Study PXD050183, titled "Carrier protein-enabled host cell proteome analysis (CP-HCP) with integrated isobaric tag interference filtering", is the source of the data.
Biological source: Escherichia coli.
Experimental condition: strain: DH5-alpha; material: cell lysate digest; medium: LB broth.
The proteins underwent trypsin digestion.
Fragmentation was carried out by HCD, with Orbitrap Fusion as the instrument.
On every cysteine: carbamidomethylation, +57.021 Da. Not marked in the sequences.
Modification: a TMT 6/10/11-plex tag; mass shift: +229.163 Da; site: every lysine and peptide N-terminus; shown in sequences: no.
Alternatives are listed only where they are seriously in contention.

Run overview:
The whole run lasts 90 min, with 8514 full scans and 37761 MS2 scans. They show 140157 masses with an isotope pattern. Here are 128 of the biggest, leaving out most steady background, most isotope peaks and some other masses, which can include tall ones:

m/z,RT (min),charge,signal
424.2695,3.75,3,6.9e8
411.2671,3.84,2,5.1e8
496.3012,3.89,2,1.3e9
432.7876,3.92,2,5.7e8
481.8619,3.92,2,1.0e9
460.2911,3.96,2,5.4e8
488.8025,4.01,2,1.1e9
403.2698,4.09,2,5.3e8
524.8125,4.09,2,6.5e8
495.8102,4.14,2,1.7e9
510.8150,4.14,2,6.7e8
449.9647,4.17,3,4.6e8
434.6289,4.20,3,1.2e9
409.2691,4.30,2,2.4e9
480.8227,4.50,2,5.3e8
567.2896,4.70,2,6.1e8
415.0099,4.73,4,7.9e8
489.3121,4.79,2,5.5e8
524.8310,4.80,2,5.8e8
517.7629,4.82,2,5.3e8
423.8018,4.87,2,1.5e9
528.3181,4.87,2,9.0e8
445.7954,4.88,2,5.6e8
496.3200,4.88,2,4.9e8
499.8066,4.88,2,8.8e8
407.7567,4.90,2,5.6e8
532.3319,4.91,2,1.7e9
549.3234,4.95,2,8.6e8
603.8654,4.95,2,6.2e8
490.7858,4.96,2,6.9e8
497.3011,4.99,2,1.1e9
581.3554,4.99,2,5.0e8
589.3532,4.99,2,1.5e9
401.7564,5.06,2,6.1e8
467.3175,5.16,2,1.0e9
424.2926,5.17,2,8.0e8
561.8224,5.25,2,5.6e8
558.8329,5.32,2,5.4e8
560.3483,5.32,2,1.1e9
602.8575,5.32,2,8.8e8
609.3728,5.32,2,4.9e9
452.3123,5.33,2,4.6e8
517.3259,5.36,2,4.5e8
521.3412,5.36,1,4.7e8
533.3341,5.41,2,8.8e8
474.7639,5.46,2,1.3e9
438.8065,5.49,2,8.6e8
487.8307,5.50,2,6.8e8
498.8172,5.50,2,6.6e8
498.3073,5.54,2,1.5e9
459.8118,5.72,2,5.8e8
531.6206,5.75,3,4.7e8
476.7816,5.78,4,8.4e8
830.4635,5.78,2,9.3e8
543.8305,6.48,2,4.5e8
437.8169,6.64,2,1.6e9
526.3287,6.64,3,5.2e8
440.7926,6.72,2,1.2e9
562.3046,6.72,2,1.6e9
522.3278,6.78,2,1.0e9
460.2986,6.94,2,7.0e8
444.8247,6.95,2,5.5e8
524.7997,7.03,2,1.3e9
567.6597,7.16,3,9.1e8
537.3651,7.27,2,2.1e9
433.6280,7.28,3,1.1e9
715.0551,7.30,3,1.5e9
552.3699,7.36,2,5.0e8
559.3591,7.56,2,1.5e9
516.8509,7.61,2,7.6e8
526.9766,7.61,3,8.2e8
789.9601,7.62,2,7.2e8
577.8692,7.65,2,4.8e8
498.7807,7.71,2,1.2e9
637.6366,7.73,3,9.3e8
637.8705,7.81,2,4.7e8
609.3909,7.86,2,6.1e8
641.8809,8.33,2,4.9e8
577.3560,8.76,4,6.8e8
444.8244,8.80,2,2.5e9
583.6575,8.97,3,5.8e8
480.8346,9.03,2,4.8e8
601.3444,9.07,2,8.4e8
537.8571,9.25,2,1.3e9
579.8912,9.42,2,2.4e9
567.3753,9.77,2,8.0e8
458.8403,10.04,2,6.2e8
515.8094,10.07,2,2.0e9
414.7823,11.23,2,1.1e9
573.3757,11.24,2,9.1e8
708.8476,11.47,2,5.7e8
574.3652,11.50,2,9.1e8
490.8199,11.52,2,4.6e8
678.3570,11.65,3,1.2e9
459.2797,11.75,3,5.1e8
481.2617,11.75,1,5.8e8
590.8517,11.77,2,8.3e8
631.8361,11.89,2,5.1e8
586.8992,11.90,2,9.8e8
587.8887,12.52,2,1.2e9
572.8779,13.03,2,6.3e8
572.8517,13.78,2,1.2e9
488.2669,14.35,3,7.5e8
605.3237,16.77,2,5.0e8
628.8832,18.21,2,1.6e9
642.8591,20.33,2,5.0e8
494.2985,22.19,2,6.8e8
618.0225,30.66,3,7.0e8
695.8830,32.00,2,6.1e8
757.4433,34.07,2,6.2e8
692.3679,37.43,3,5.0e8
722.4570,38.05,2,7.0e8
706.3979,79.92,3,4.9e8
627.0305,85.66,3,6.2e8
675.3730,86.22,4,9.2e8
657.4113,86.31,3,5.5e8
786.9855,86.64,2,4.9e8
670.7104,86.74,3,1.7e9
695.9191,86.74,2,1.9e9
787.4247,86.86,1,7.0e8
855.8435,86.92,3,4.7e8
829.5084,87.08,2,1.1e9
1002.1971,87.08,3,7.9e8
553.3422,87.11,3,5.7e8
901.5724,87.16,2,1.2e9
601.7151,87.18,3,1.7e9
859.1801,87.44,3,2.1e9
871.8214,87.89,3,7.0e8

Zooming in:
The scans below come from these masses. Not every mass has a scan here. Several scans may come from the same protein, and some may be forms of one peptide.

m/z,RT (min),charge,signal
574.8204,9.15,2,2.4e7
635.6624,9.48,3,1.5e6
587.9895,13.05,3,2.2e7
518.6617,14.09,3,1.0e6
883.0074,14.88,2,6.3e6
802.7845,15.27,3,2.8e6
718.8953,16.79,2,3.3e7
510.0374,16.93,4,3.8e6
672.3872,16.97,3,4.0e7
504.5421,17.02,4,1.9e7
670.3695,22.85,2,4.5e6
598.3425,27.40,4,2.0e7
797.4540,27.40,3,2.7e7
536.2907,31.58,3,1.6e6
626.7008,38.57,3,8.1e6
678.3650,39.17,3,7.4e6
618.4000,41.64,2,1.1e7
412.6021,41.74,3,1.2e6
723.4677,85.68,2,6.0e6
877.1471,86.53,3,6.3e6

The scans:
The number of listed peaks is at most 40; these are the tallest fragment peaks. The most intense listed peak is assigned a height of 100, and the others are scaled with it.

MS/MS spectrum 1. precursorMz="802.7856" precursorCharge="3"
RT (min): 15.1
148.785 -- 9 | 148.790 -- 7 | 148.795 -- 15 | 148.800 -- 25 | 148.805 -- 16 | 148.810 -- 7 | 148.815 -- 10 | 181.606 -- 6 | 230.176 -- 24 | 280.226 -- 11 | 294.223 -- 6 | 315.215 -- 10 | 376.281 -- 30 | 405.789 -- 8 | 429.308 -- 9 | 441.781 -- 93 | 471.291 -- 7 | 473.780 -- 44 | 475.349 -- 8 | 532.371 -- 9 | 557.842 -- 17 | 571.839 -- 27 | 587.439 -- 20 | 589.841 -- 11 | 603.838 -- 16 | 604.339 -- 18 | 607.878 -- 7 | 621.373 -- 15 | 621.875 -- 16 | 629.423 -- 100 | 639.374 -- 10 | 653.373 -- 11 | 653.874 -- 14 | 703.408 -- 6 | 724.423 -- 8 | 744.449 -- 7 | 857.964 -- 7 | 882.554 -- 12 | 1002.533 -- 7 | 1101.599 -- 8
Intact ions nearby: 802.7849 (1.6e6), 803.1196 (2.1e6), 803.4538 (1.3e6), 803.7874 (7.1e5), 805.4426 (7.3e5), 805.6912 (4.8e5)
Marked peaks: 294.223 b1++, 315.215 y4++, 376.281 y1, 473.780 b4++, 475.349 y2, 532.371 y3, 587.439 b1, 603.838 b6++, 604.339 b6++ isotope, 629.423 y4, 653.373 b7++, 653.874 b7++ isotope, 744.449 y5, 882.554 b4-CH4SO, 1002.533 y7, 1101.599 y8
Sequences that fit:
- KPM[Oxidation]DPYVVEEDPGVK, 0.99
Source protein: Transaldolase A (talA, P0A869)

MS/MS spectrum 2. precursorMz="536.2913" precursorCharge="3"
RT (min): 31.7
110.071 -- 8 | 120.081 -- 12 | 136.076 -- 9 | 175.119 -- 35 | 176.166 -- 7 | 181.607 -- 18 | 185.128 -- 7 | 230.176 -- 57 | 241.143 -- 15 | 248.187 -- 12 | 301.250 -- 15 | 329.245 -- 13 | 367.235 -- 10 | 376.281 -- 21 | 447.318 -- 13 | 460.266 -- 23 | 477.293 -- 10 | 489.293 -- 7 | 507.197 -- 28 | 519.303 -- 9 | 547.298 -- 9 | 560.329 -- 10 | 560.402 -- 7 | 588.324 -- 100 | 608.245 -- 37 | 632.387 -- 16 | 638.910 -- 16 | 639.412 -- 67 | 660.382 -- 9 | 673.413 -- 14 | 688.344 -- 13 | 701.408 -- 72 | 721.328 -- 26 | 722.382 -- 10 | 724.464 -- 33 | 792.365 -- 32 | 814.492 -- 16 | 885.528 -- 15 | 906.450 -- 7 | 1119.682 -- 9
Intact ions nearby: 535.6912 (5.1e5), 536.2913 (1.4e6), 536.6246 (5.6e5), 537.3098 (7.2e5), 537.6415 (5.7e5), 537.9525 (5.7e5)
Marked peaks: 175.119 y1, 185.128 internal LA, 460.266 b2, 507.197 y4, 560.329 a3, 588.324 b3, 608.245 y5, 673.413 a4, 701.408 b4, 721.328 y6, 792.365 y7, 814.492 b5, 885.528 b6
Sequences that fit:
- TEQILALTGCDR via the M+1 peak, 0.99
Source protein: Transaldolase A (talA, P0A869)

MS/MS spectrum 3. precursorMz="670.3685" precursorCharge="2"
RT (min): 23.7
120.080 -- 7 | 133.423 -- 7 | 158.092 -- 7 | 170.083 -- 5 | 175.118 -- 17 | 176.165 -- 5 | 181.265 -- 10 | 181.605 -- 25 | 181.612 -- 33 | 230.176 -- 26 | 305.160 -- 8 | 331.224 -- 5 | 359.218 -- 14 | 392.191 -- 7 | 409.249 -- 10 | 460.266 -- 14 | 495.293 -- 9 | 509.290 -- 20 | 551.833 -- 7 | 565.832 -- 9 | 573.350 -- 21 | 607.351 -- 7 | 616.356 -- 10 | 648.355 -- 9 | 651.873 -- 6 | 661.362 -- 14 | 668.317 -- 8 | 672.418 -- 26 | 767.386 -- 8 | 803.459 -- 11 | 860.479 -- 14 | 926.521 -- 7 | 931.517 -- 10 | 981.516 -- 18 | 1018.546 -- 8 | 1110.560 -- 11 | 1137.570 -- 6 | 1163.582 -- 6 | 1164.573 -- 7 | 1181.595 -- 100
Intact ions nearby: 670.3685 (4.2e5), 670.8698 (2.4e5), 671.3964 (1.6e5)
Marked peaks: 120.080 Imm-F, 158.092 y1-NH3, 175.118 y1, 305.160 y2-NH3, 331.224 a1, 359.218 b1, 392.191 y3-NH3, 460.266 b2, 573.350 b3, 661.362 precursor-H2O++, 668.317 y6, 672.418 b4, 767.386 y7, 803.459 b5, 860.479 b6, 931.517 b7, 981.516 y9, 1018.546 b8
Sequences that fit:
- ETIVMGASFR, 0.99
Source protein: Transaldolase A (talA, P0A869)

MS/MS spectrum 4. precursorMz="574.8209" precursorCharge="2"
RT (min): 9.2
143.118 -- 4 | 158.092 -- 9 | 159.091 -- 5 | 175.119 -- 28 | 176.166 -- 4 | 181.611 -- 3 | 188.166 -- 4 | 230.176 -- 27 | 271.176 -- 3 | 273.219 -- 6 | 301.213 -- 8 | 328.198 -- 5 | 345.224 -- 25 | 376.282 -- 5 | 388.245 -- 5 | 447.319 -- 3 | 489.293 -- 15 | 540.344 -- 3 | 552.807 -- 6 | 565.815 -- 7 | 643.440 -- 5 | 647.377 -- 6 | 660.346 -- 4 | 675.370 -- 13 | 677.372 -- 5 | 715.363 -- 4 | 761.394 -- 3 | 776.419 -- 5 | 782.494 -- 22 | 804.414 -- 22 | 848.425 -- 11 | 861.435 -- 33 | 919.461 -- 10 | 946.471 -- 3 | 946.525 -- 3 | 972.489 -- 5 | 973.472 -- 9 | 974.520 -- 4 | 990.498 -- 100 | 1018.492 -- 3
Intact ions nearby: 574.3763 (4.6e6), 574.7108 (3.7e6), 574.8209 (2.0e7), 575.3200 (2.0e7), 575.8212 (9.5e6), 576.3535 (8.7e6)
Marked peaks: 158.092 y1-NH3, 159.091 Imm-W, 175.119 y1, 271.176 y2-NH3, 273.219 a1, 301.213 b1, 328.198 y3-NH3, 345.224 y3, 388.245 b2, 489.293 b3, 565.815 precursor-H2O++, 647.377 a4, 660.346 y5, 675.370 b4, 761.394 y6, 776.419 a5, 804.414 b5, 848.425 y7, 861.435 b6, 946.525 a7, 974.520 b7
Sequences that fit:
- ASTWEGIR, 0.99
Source protein: Transaldolase A (talA, P0A869)

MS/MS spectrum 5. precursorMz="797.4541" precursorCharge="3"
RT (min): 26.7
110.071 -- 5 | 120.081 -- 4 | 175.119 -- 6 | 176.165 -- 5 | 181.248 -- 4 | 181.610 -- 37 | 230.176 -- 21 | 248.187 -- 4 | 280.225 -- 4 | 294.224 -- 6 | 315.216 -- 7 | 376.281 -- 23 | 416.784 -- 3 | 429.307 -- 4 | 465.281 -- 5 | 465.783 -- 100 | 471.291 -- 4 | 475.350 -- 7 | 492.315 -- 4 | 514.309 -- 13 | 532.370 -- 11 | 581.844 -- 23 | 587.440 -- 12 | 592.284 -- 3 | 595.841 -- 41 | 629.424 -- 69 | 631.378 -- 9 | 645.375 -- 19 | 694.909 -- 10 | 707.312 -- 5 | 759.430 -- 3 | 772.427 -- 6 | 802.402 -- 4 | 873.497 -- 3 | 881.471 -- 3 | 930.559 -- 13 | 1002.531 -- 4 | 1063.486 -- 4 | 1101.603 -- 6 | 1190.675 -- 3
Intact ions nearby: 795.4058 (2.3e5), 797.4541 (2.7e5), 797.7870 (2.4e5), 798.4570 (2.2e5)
Compared with scan 1, this peptide measures about 15.99 Da lighter. Shared peaks include scan 1's b1++, y1, y2, y3, y4, y4++, y7 and y8. Moved by the same mass, divided by the ion's charge: that scan's b4++ to 465.783, b6++ to 595.841, b7++ to 645.375.
Marked peaks: 294.224 b1++, 315.216 y4++, 376.281 y1, 465.783 b4++, 475.350 y2, 514.309 b5++, 532.370 y3, 587.440 b1, 595.841 b6++, 629.424 y4, 645.375 b7++, 694.909 b8++, 759.430 b9++, 873.497 y6, 881.471 b11++, 930.559 b4, 1002.531 y7, 1101.603 y8, 1190.675 b6
Sequences that fit:
- KPMDPYVVEEDPGVK, 0.99
Source protein: Transaldolase A (talA, P0A869)

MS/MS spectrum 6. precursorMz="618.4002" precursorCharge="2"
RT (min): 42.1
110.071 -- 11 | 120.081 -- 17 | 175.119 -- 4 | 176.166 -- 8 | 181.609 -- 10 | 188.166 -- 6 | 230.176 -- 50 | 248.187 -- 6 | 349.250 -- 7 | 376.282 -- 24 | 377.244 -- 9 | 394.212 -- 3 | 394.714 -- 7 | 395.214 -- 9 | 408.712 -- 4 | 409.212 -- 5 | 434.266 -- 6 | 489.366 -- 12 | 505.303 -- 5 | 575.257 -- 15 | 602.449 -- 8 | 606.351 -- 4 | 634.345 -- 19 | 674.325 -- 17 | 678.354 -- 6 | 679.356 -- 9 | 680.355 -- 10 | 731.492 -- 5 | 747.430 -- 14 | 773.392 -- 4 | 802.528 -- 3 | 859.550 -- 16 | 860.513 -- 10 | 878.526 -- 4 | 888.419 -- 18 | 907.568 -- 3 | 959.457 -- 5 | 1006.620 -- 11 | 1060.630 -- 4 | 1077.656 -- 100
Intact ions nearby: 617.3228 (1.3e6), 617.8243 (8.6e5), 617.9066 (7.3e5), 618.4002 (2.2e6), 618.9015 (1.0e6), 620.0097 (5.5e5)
Marked peaks: 120.081 Imm-F, 349.250 a1, 376.282 y1, 377.244 b1, 434.266 b2, 489.366 y2, 505.303 b3, 602.449 y3, 606.351 a4, 634.345 b4, 731.492 y4, 747.430 b5, 802.528 y5, 859.550 y6, 860.513 b6
Sequences that fit:
- FGAEILK, 0.99
Source protein: Transaldolase A (talA, P0A869)

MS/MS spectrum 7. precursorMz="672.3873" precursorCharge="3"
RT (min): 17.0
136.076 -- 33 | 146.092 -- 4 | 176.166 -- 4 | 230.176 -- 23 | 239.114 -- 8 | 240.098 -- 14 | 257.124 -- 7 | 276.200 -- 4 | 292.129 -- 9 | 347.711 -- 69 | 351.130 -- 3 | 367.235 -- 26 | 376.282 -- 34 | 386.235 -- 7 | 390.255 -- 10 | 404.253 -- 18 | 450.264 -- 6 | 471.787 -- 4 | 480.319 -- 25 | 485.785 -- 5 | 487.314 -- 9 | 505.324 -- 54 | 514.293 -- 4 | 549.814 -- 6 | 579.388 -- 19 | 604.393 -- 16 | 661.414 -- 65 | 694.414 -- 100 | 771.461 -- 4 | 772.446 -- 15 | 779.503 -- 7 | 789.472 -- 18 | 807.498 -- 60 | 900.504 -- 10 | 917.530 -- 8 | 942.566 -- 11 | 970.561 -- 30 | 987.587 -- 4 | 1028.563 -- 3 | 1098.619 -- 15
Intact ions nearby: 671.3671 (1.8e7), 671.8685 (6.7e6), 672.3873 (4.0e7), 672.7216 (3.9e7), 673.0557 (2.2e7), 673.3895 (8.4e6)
Marked peaks: 136.076 Imm-Y, 257.124 internal QQ, 292.129 internal YQ, 347.711 b4++, 367.235 b1, 376.282 y1, 386.235 y5-H2O++, 404.253 b5++, 450.264 y6-H2O++, 480.319 b2, 485.785 b6++, 487.314 y2-H2O, 505.324 y2, 514.293 y7-H2O++, 549.814 b7++, 579.388 b3, 604.393 y3, 661.414 y4, 694.414 b4, 771.461 y5-H2O, 772.446 y5-NH3, 779.503 a5, 789.472 y5, 807.498 b5, 900.504 y6-NH3, 917.530 y6, 942.566 a6, 970.561 b6, 1028.563 y7-NH3, 1098.619 b7
Sequences that fit:
- HLVDLYQQQGVEK, 0.99
Source protein: Transaldolase A (talA, P0A869)

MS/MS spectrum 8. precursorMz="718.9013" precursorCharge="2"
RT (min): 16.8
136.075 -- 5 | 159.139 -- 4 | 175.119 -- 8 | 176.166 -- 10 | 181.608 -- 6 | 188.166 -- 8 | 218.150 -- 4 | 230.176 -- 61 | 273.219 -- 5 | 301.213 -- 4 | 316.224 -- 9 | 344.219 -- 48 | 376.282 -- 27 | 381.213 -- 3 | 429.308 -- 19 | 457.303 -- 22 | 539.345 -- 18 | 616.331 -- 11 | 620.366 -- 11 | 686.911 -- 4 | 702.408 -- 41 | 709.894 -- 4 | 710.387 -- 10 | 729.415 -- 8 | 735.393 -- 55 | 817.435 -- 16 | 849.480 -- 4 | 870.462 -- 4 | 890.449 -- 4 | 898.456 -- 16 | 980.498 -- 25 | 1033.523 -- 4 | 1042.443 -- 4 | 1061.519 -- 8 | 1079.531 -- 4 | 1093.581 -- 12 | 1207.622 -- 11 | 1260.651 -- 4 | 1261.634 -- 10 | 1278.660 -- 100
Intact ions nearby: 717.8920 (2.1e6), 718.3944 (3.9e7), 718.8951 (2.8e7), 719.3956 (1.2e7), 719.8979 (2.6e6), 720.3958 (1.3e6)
Marked peaks: 136.075 Imm-Y, 316.224 a1, 344.219 b1, 376.282 y1, 429.308 a2, 457.303 b2, 539.345 y2, 620.366 b3, 702.408 y3, 709.894 precursor-H2O++, 710.387 precursor-NH3++, 735.393 b4, 817.435 y4, 870.462 a5, 898.456 b5, 980.498 y5, 1033.523 a6, 1061.519 b6, 1093.581 y6
Sequences that fit:
- NIYDYYK, 0.98
Source protein: Transaldolase A (talA, P0A869)

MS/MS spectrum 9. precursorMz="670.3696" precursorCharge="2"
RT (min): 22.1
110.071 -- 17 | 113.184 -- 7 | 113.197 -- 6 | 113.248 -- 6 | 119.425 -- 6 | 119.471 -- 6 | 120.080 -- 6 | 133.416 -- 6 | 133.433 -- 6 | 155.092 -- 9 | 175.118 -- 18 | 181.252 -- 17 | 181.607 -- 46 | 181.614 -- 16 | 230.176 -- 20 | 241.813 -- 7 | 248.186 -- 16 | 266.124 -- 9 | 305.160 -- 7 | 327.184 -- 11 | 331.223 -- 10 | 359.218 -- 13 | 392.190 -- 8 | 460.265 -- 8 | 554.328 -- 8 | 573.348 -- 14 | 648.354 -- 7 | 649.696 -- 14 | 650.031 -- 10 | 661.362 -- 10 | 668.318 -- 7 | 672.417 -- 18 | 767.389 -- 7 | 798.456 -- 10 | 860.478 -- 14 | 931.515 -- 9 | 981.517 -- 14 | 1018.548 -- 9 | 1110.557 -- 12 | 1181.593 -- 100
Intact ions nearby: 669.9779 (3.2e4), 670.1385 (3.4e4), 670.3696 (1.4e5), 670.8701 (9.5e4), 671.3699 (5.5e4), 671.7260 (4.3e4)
Same precursor as scan 3, but 2 min earlier. The peaks in common include scan 3's b4, b6, b7, b8, y1, y6, y7 and y9.
Marked peaks: 120.080 Imm-F, 175.118 y1, 305.160 y2-NH3, 331.223 a1, 359.218 b1, 392.190 y3-NH3, 460.265 b2, 573.348 b3, 661.362 precursor-H2O++, 668.318 y6, 672.417 b4, 767.389 y7, 860.478 b6, 931.515 b7, 981.517 y9, 1018.548 b8
Sequences that fit:
- ETIVMGASFR, 0.99
Source protein: Transaldolase A (talA, P0A869)

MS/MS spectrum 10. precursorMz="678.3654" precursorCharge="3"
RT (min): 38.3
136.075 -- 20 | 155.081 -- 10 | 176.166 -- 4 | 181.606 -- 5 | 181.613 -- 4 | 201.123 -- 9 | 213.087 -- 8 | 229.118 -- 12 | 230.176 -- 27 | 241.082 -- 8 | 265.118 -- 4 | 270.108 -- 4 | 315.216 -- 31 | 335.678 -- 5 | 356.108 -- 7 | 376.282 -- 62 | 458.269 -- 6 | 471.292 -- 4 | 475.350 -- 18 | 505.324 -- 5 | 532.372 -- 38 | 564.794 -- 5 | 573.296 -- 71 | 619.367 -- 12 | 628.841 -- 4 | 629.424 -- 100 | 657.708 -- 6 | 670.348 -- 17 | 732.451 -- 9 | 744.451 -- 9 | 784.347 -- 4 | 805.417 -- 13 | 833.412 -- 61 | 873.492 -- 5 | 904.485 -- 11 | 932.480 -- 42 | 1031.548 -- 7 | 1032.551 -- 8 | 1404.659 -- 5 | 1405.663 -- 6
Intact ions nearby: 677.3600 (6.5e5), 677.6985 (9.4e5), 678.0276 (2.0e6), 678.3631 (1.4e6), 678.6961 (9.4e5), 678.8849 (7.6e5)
Relative to scan 5, this peptide measures about 357.27 Da lighter. The peaks in common include that scan's y1, y2, y3, y4, y4++ and y6. Moved by the same mass: that scan's b4 to 573.296 (b3 here), b6 to 833.412 (b5 here).
Marked peaks: 136.075 Imm-Y, 155.081 internal PG, 201.123 internal VE-CO, 213.087 internal DP, 229.118 internal VE, 270.108 internal DPG, 315.216 y4++, 376.282 y1, 458.269 b2, 475.350 y2, 532.372 y3, 573.296 b3, 629.424 y4, 670.348 b4, 744.451 y5, 805.417 a5, 833.412 b5, 873.492 y6, 904.485 a6, 932.480 b6, 1031.548 b7, 1032.551 b7 isotope, 1404.659 b10, 1405.663 b10 isotope
Sequences that fit:
- PMDPYVVEEDPGVK, 0.99
Source protein: Transaldolase A (talA, P0A869)

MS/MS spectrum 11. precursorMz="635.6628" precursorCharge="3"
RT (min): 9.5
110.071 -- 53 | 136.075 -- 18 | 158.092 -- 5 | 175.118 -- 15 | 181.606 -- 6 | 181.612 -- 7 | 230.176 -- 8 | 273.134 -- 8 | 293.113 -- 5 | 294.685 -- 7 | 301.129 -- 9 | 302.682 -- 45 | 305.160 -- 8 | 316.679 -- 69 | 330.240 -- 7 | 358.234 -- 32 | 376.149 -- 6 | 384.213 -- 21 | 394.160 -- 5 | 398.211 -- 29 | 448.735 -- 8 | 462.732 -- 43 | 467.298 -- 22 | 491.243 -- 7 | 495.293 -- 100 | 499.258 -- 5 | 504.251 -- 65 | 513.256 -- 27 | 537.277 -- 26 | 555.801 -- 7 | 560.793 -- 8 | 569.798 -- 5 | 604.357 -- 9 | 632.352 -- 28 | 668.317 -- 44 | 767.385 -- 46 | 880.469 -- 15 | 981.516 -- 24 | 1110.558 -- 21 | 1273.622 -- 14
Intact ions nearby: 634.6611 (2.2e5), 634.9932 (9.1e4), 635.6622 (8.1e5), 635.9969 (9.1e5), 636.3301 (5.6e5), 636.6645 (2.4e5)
Compared with scan 9, this peptide measures about 565.24 Da heavier. The peaks in common include scan 9's y1, y6, y7 and y9.
Marked peaks: 110.071 Imm-H, 136.075 Imm-Y, 158.092 y1-NH3, 175.118 y1, 273.134 internal HY-CO, 293.113 internal YE, 301.129 internal HY, 305.160 y2-NH3, 316.679 b3++, 330.240 a1, 358.234 b1, 376.149 internal YET-H2O, 394.160 internal YET, 398.211 b4++, 462.732 b5++, 467.298 a2, 495.293 b2, 504.251 b6-H2O++, 513.256 b6++, 537.277 y5, 560.793 b7-H2O++, 569.798 b7++, 604.357 a3, 632.352 b3, 668.317 y6, 767.385 y7, 880.469 y8, 981.516 y9, 1110.558 y10, 1273.622 y11
Sequences that fit:
- QHHYETIVMGASFR, 0.99
Source protein: Transaldolase A (talA, P0A869)

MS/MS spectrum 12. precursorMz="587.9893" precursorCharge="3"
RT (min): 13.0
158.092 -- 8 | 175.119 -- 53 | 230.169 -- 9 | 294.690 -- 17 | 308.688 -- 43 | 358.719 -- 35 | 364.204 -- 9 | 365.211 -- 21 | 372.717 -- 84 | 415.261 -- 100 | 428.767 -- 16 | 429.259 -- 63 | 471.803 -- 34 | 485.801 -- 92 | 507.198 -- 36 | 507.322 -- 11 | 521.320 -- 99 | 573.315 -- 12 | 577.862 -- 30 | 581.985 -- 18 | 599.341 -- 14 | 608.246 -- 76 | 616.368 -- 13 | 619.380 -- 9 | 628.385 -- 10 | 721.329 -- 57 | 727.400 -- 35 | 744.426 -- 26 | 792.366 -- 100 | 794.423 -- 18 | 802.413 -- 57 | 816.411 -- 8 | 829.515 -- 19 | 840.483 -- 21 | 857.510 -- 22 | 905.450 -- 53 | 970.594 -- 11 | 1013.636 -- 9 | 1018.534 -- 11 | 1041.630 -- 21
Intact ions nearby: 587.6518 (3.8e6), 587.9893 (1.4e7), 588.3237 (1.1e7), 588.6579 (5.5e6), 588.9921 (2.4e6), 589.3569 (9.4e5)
Marked peaks: 158.092 y1-NH3, 175.119 y1, 308.688 b3++, 364.204 b4-NH3++, 372.717 b4++, 429.259 b5++, 485.801 b6++, 507.198 y4, 521.320 b7++, 577.862 b8++, 581.985 precursor-H2O+++, 599.341 b3-NH3, 608.246 y5, 616.368 b3, 619.380 b9-H2O++, 628.385 b9++, 721.329 y6, 727.400 b4-NH3, 744.426 b4, 792.366 y7, 794.423 b12++, 829.515 a5, 840.483 b5-NH3, 857.510 b5, 905.450 y8, 970.594 b6, 1013.636 a7, 1018.534 y9, 1041.630 b7
Sequences that fit:
- RTEQILALTGCDR, 0.99
Source protein: Transaldolase A (talA, P0A869)

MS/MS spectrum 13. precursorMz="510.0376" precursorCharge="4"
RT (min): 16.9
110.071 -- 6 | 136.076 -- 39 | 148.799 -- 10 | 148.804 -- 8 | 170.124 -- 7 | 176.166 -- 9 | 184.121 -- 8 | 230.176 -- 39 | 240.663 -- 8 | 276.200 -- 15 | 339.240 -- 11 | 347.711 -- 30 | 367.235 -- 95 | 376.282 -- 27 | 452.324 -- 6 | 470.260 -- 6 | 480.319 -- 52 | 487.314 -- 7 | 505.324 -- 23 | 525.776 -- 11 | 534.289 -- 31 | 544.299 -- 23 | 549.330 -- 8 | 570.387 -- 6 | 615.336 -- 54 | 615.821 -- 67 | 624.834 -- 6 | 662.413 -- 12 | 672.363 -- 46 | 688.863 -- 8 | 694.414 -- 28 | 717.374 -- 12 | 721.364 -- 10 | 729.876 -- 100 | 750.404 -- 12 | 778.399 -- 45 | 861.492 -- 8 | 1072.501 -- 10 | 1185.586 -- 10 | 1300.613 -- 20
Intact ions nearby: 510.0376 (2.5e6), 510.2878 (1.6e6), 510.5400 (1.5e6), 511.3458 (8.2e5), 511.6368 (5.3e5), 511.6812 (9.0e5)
Marked peaks: none
Sequences that fit: not identified

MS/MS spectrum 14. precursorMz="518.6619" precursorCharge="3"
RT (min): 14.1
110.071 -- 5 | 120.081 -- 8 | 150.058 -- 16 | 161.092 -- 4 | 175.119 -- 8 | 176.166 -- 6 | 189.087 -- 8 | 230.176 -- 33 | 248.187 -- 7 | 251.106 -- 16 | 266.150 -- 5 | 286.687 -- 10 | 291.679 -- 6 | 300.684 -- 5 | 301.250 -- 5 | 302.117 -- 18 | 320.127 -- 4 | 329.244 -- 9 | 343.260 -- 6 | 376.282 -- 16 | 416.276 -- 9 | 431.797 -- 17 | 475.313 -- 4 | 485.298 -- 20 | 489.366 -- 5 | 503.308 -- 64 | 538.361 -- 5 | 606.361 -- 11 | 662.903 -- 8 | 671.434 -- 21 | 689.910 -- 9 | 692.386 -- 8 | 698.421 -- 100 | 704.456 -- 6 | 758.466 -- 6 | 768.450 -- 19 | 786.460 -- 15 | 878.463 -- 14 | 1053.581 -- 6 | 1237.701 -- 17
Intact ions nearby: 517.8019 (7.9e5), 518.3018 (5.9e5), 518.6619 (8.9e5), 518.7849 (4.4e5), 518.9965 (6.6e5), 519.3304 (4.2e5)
Marked peaks: 120.081 Imm-F, 343.260 b1, 376.282 y1, 431.797 y3++, 606.361 y6++, 692.386 b4
Sequences that fit:
- LSFDKEK, 0.85
Source protein: Transaldolase A (talA, P0A869)

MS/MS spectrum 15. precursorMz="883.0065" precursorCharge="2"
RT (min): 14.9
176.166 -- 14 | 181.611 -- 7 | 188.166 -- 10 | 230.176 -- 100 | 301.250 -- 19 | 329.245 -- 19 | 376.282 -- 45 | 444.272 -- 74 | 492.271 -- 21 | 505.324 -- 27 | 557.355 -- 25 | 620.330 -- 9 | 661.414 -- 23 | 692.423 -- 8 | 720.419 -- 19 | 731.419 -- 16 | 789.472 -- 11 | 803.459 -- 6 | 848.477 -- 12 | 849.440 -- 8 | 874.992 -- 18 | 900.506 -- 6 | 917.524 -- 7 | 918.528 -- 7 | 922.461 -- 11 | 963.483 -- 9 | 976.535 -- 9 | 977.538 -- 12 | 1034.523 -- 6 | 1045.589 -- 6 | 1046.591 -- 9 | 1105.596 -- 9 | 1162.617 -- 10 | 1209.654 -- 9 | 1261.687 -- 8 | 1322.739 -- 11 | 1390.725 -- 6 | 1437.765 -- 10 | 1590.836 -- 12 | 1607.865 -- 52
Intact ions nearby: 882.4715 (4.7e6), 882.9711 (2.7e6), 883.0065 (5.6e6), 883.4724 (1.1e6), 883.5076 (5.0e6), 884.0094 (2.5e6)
Against scan 7, the neutral mass is about 250.14 Da lighter. Shared peaks include scan 7's y1, y2, y4, y5 and y6. Moved by the same mass: scan 7's b3 to 329.245 (b1 here), b4 to 444.272 (b2 here), b5 to 557.355 (b3 here), b6 to 720.419 (b4 here), b7 to 848.477 (b5 here).
Marked peaks: 301.250 a1, 329.245 b1, 376.282 y1, 444.272 b2, 505.324 y2, 557.355 b3, 661.414 y4, 692.423 a4, 720.419 b4, 789.472 y5, 848.477 b5, 900.506 y6-NH3, 917.524 y6, 918.528 y6 isotope, 976.535 b6, 1045.589 y7
Sequences that fit:
- VDLYQQQGVEK, 0.99
Source protein: Transaldolase A (talA, P0A869)

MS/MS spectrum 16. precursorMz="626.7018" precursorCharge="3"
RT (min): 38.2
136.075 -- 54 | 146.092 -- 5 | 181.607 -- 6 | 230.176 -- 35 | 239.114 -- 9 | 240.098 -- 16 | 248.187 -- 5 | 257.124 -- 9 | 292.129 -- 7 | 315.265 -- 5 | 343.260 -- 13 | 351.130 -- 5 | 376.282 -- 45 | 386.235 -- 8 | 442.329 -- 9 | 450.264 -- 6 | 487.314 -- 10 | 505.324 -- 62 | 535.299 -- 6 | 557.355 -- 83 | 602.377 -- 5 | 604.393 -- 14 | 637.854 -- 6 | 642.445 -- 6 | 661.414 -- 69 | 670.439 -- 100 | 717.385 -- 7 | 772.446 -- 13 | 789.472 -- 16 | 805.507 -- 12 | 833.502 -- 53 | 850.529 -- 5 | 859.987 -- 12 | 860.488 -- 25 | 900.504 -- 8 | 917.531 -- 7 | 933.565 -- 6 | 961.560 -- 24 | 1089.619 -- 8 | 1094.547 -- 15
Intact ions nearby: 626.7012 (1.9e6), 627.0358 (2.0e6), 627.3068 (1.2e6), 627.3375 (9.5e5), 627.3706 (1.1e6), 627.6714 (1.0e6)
Relative to scan 15, the neutral mass is about 113.09 Da heavier. Recurring here: that scan's y1, y2, y4, y5 and y6. Shifted by that mass: scan 15's b1 to 442.329 (b2 here), b2 to 557.355 (b3 here), b3 to 670.439 (b4 here), b4 to 833.502 (b5 here), b5 to 961.560 (b6 here).
Marked peaks: 136.075 Imm-Y, 257.124 internal QQ, 315.265 a1, 343.260 b1, 376.282 y1, 386.235 y5-H2O++, 442.329 b2, 450.264 y6-H2O++, 487.314 y2-H2O, 505.324 y2, 557.355 b3, 604.393 y3, 642.445 a4, 661.414 y4, 670.439 b4, 772.446 y5-NH3, 789.472 y5, 805.507 a5, 833.502 b5, 900.504 y6-NH3, 917.531 y6, 933.565 a6, 961.560 b6, 1089.619 b7
Sequences that fit:
- LVDLYQQQGVEK, 0.99
Source protein: Transaldolase A (talA, P0A869)

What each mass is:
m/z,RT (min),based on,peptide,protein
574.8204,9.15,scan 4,ASTWEGIR,talA
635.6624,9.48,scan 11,QHHYETIVMGASFR,talA
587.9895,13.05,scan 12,RTEQILALTGCDR,talA
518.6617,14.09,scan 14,LSFDKEK,talA
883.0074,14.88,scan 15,VDLYQQQGVEK,talA
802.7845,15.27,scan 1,KPM[Oxidation]DPYVVEEDPGVK,talA
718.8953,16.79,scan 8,NIYDYYK,talA
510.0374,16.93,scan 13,no label,-
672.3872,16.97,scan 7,HLVDLYQQQGVEK,talA
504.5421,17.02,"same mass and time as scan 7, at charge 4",HLVDLYQQQGVEK,talA
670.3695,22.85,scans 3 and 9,ETIVMGASFR,talA
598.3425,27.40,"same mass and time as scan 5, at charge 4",KPMDPYVVEEDPGVK,talA
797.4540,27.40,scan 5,KPMDPYVVEEDPGVK,talA
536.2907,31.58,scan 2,TEQILALTGCDR via the M+1 peak,talA
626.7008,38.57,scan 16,LVDLYQQQGVEK,talA
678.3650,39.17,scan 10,PMDPYVVEEDPGVK,talA
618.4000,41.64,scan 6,FGAEILK,talA
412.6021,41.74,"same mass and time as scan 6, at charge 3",FGAEILK,talA
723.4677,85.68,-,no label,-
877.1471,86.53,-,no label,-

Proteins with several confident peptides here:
- Scans 1, 2, 3, 4, 5, 6, 7, 8, 9, 10, 11, 12, 14, 15 and 16: 13 peptides of Transaldolase A (talA, P0A869). These scans cover residues 80-86, 100-106, 113-125, 133-140, 189-203 and 207-240 of its 316 residues.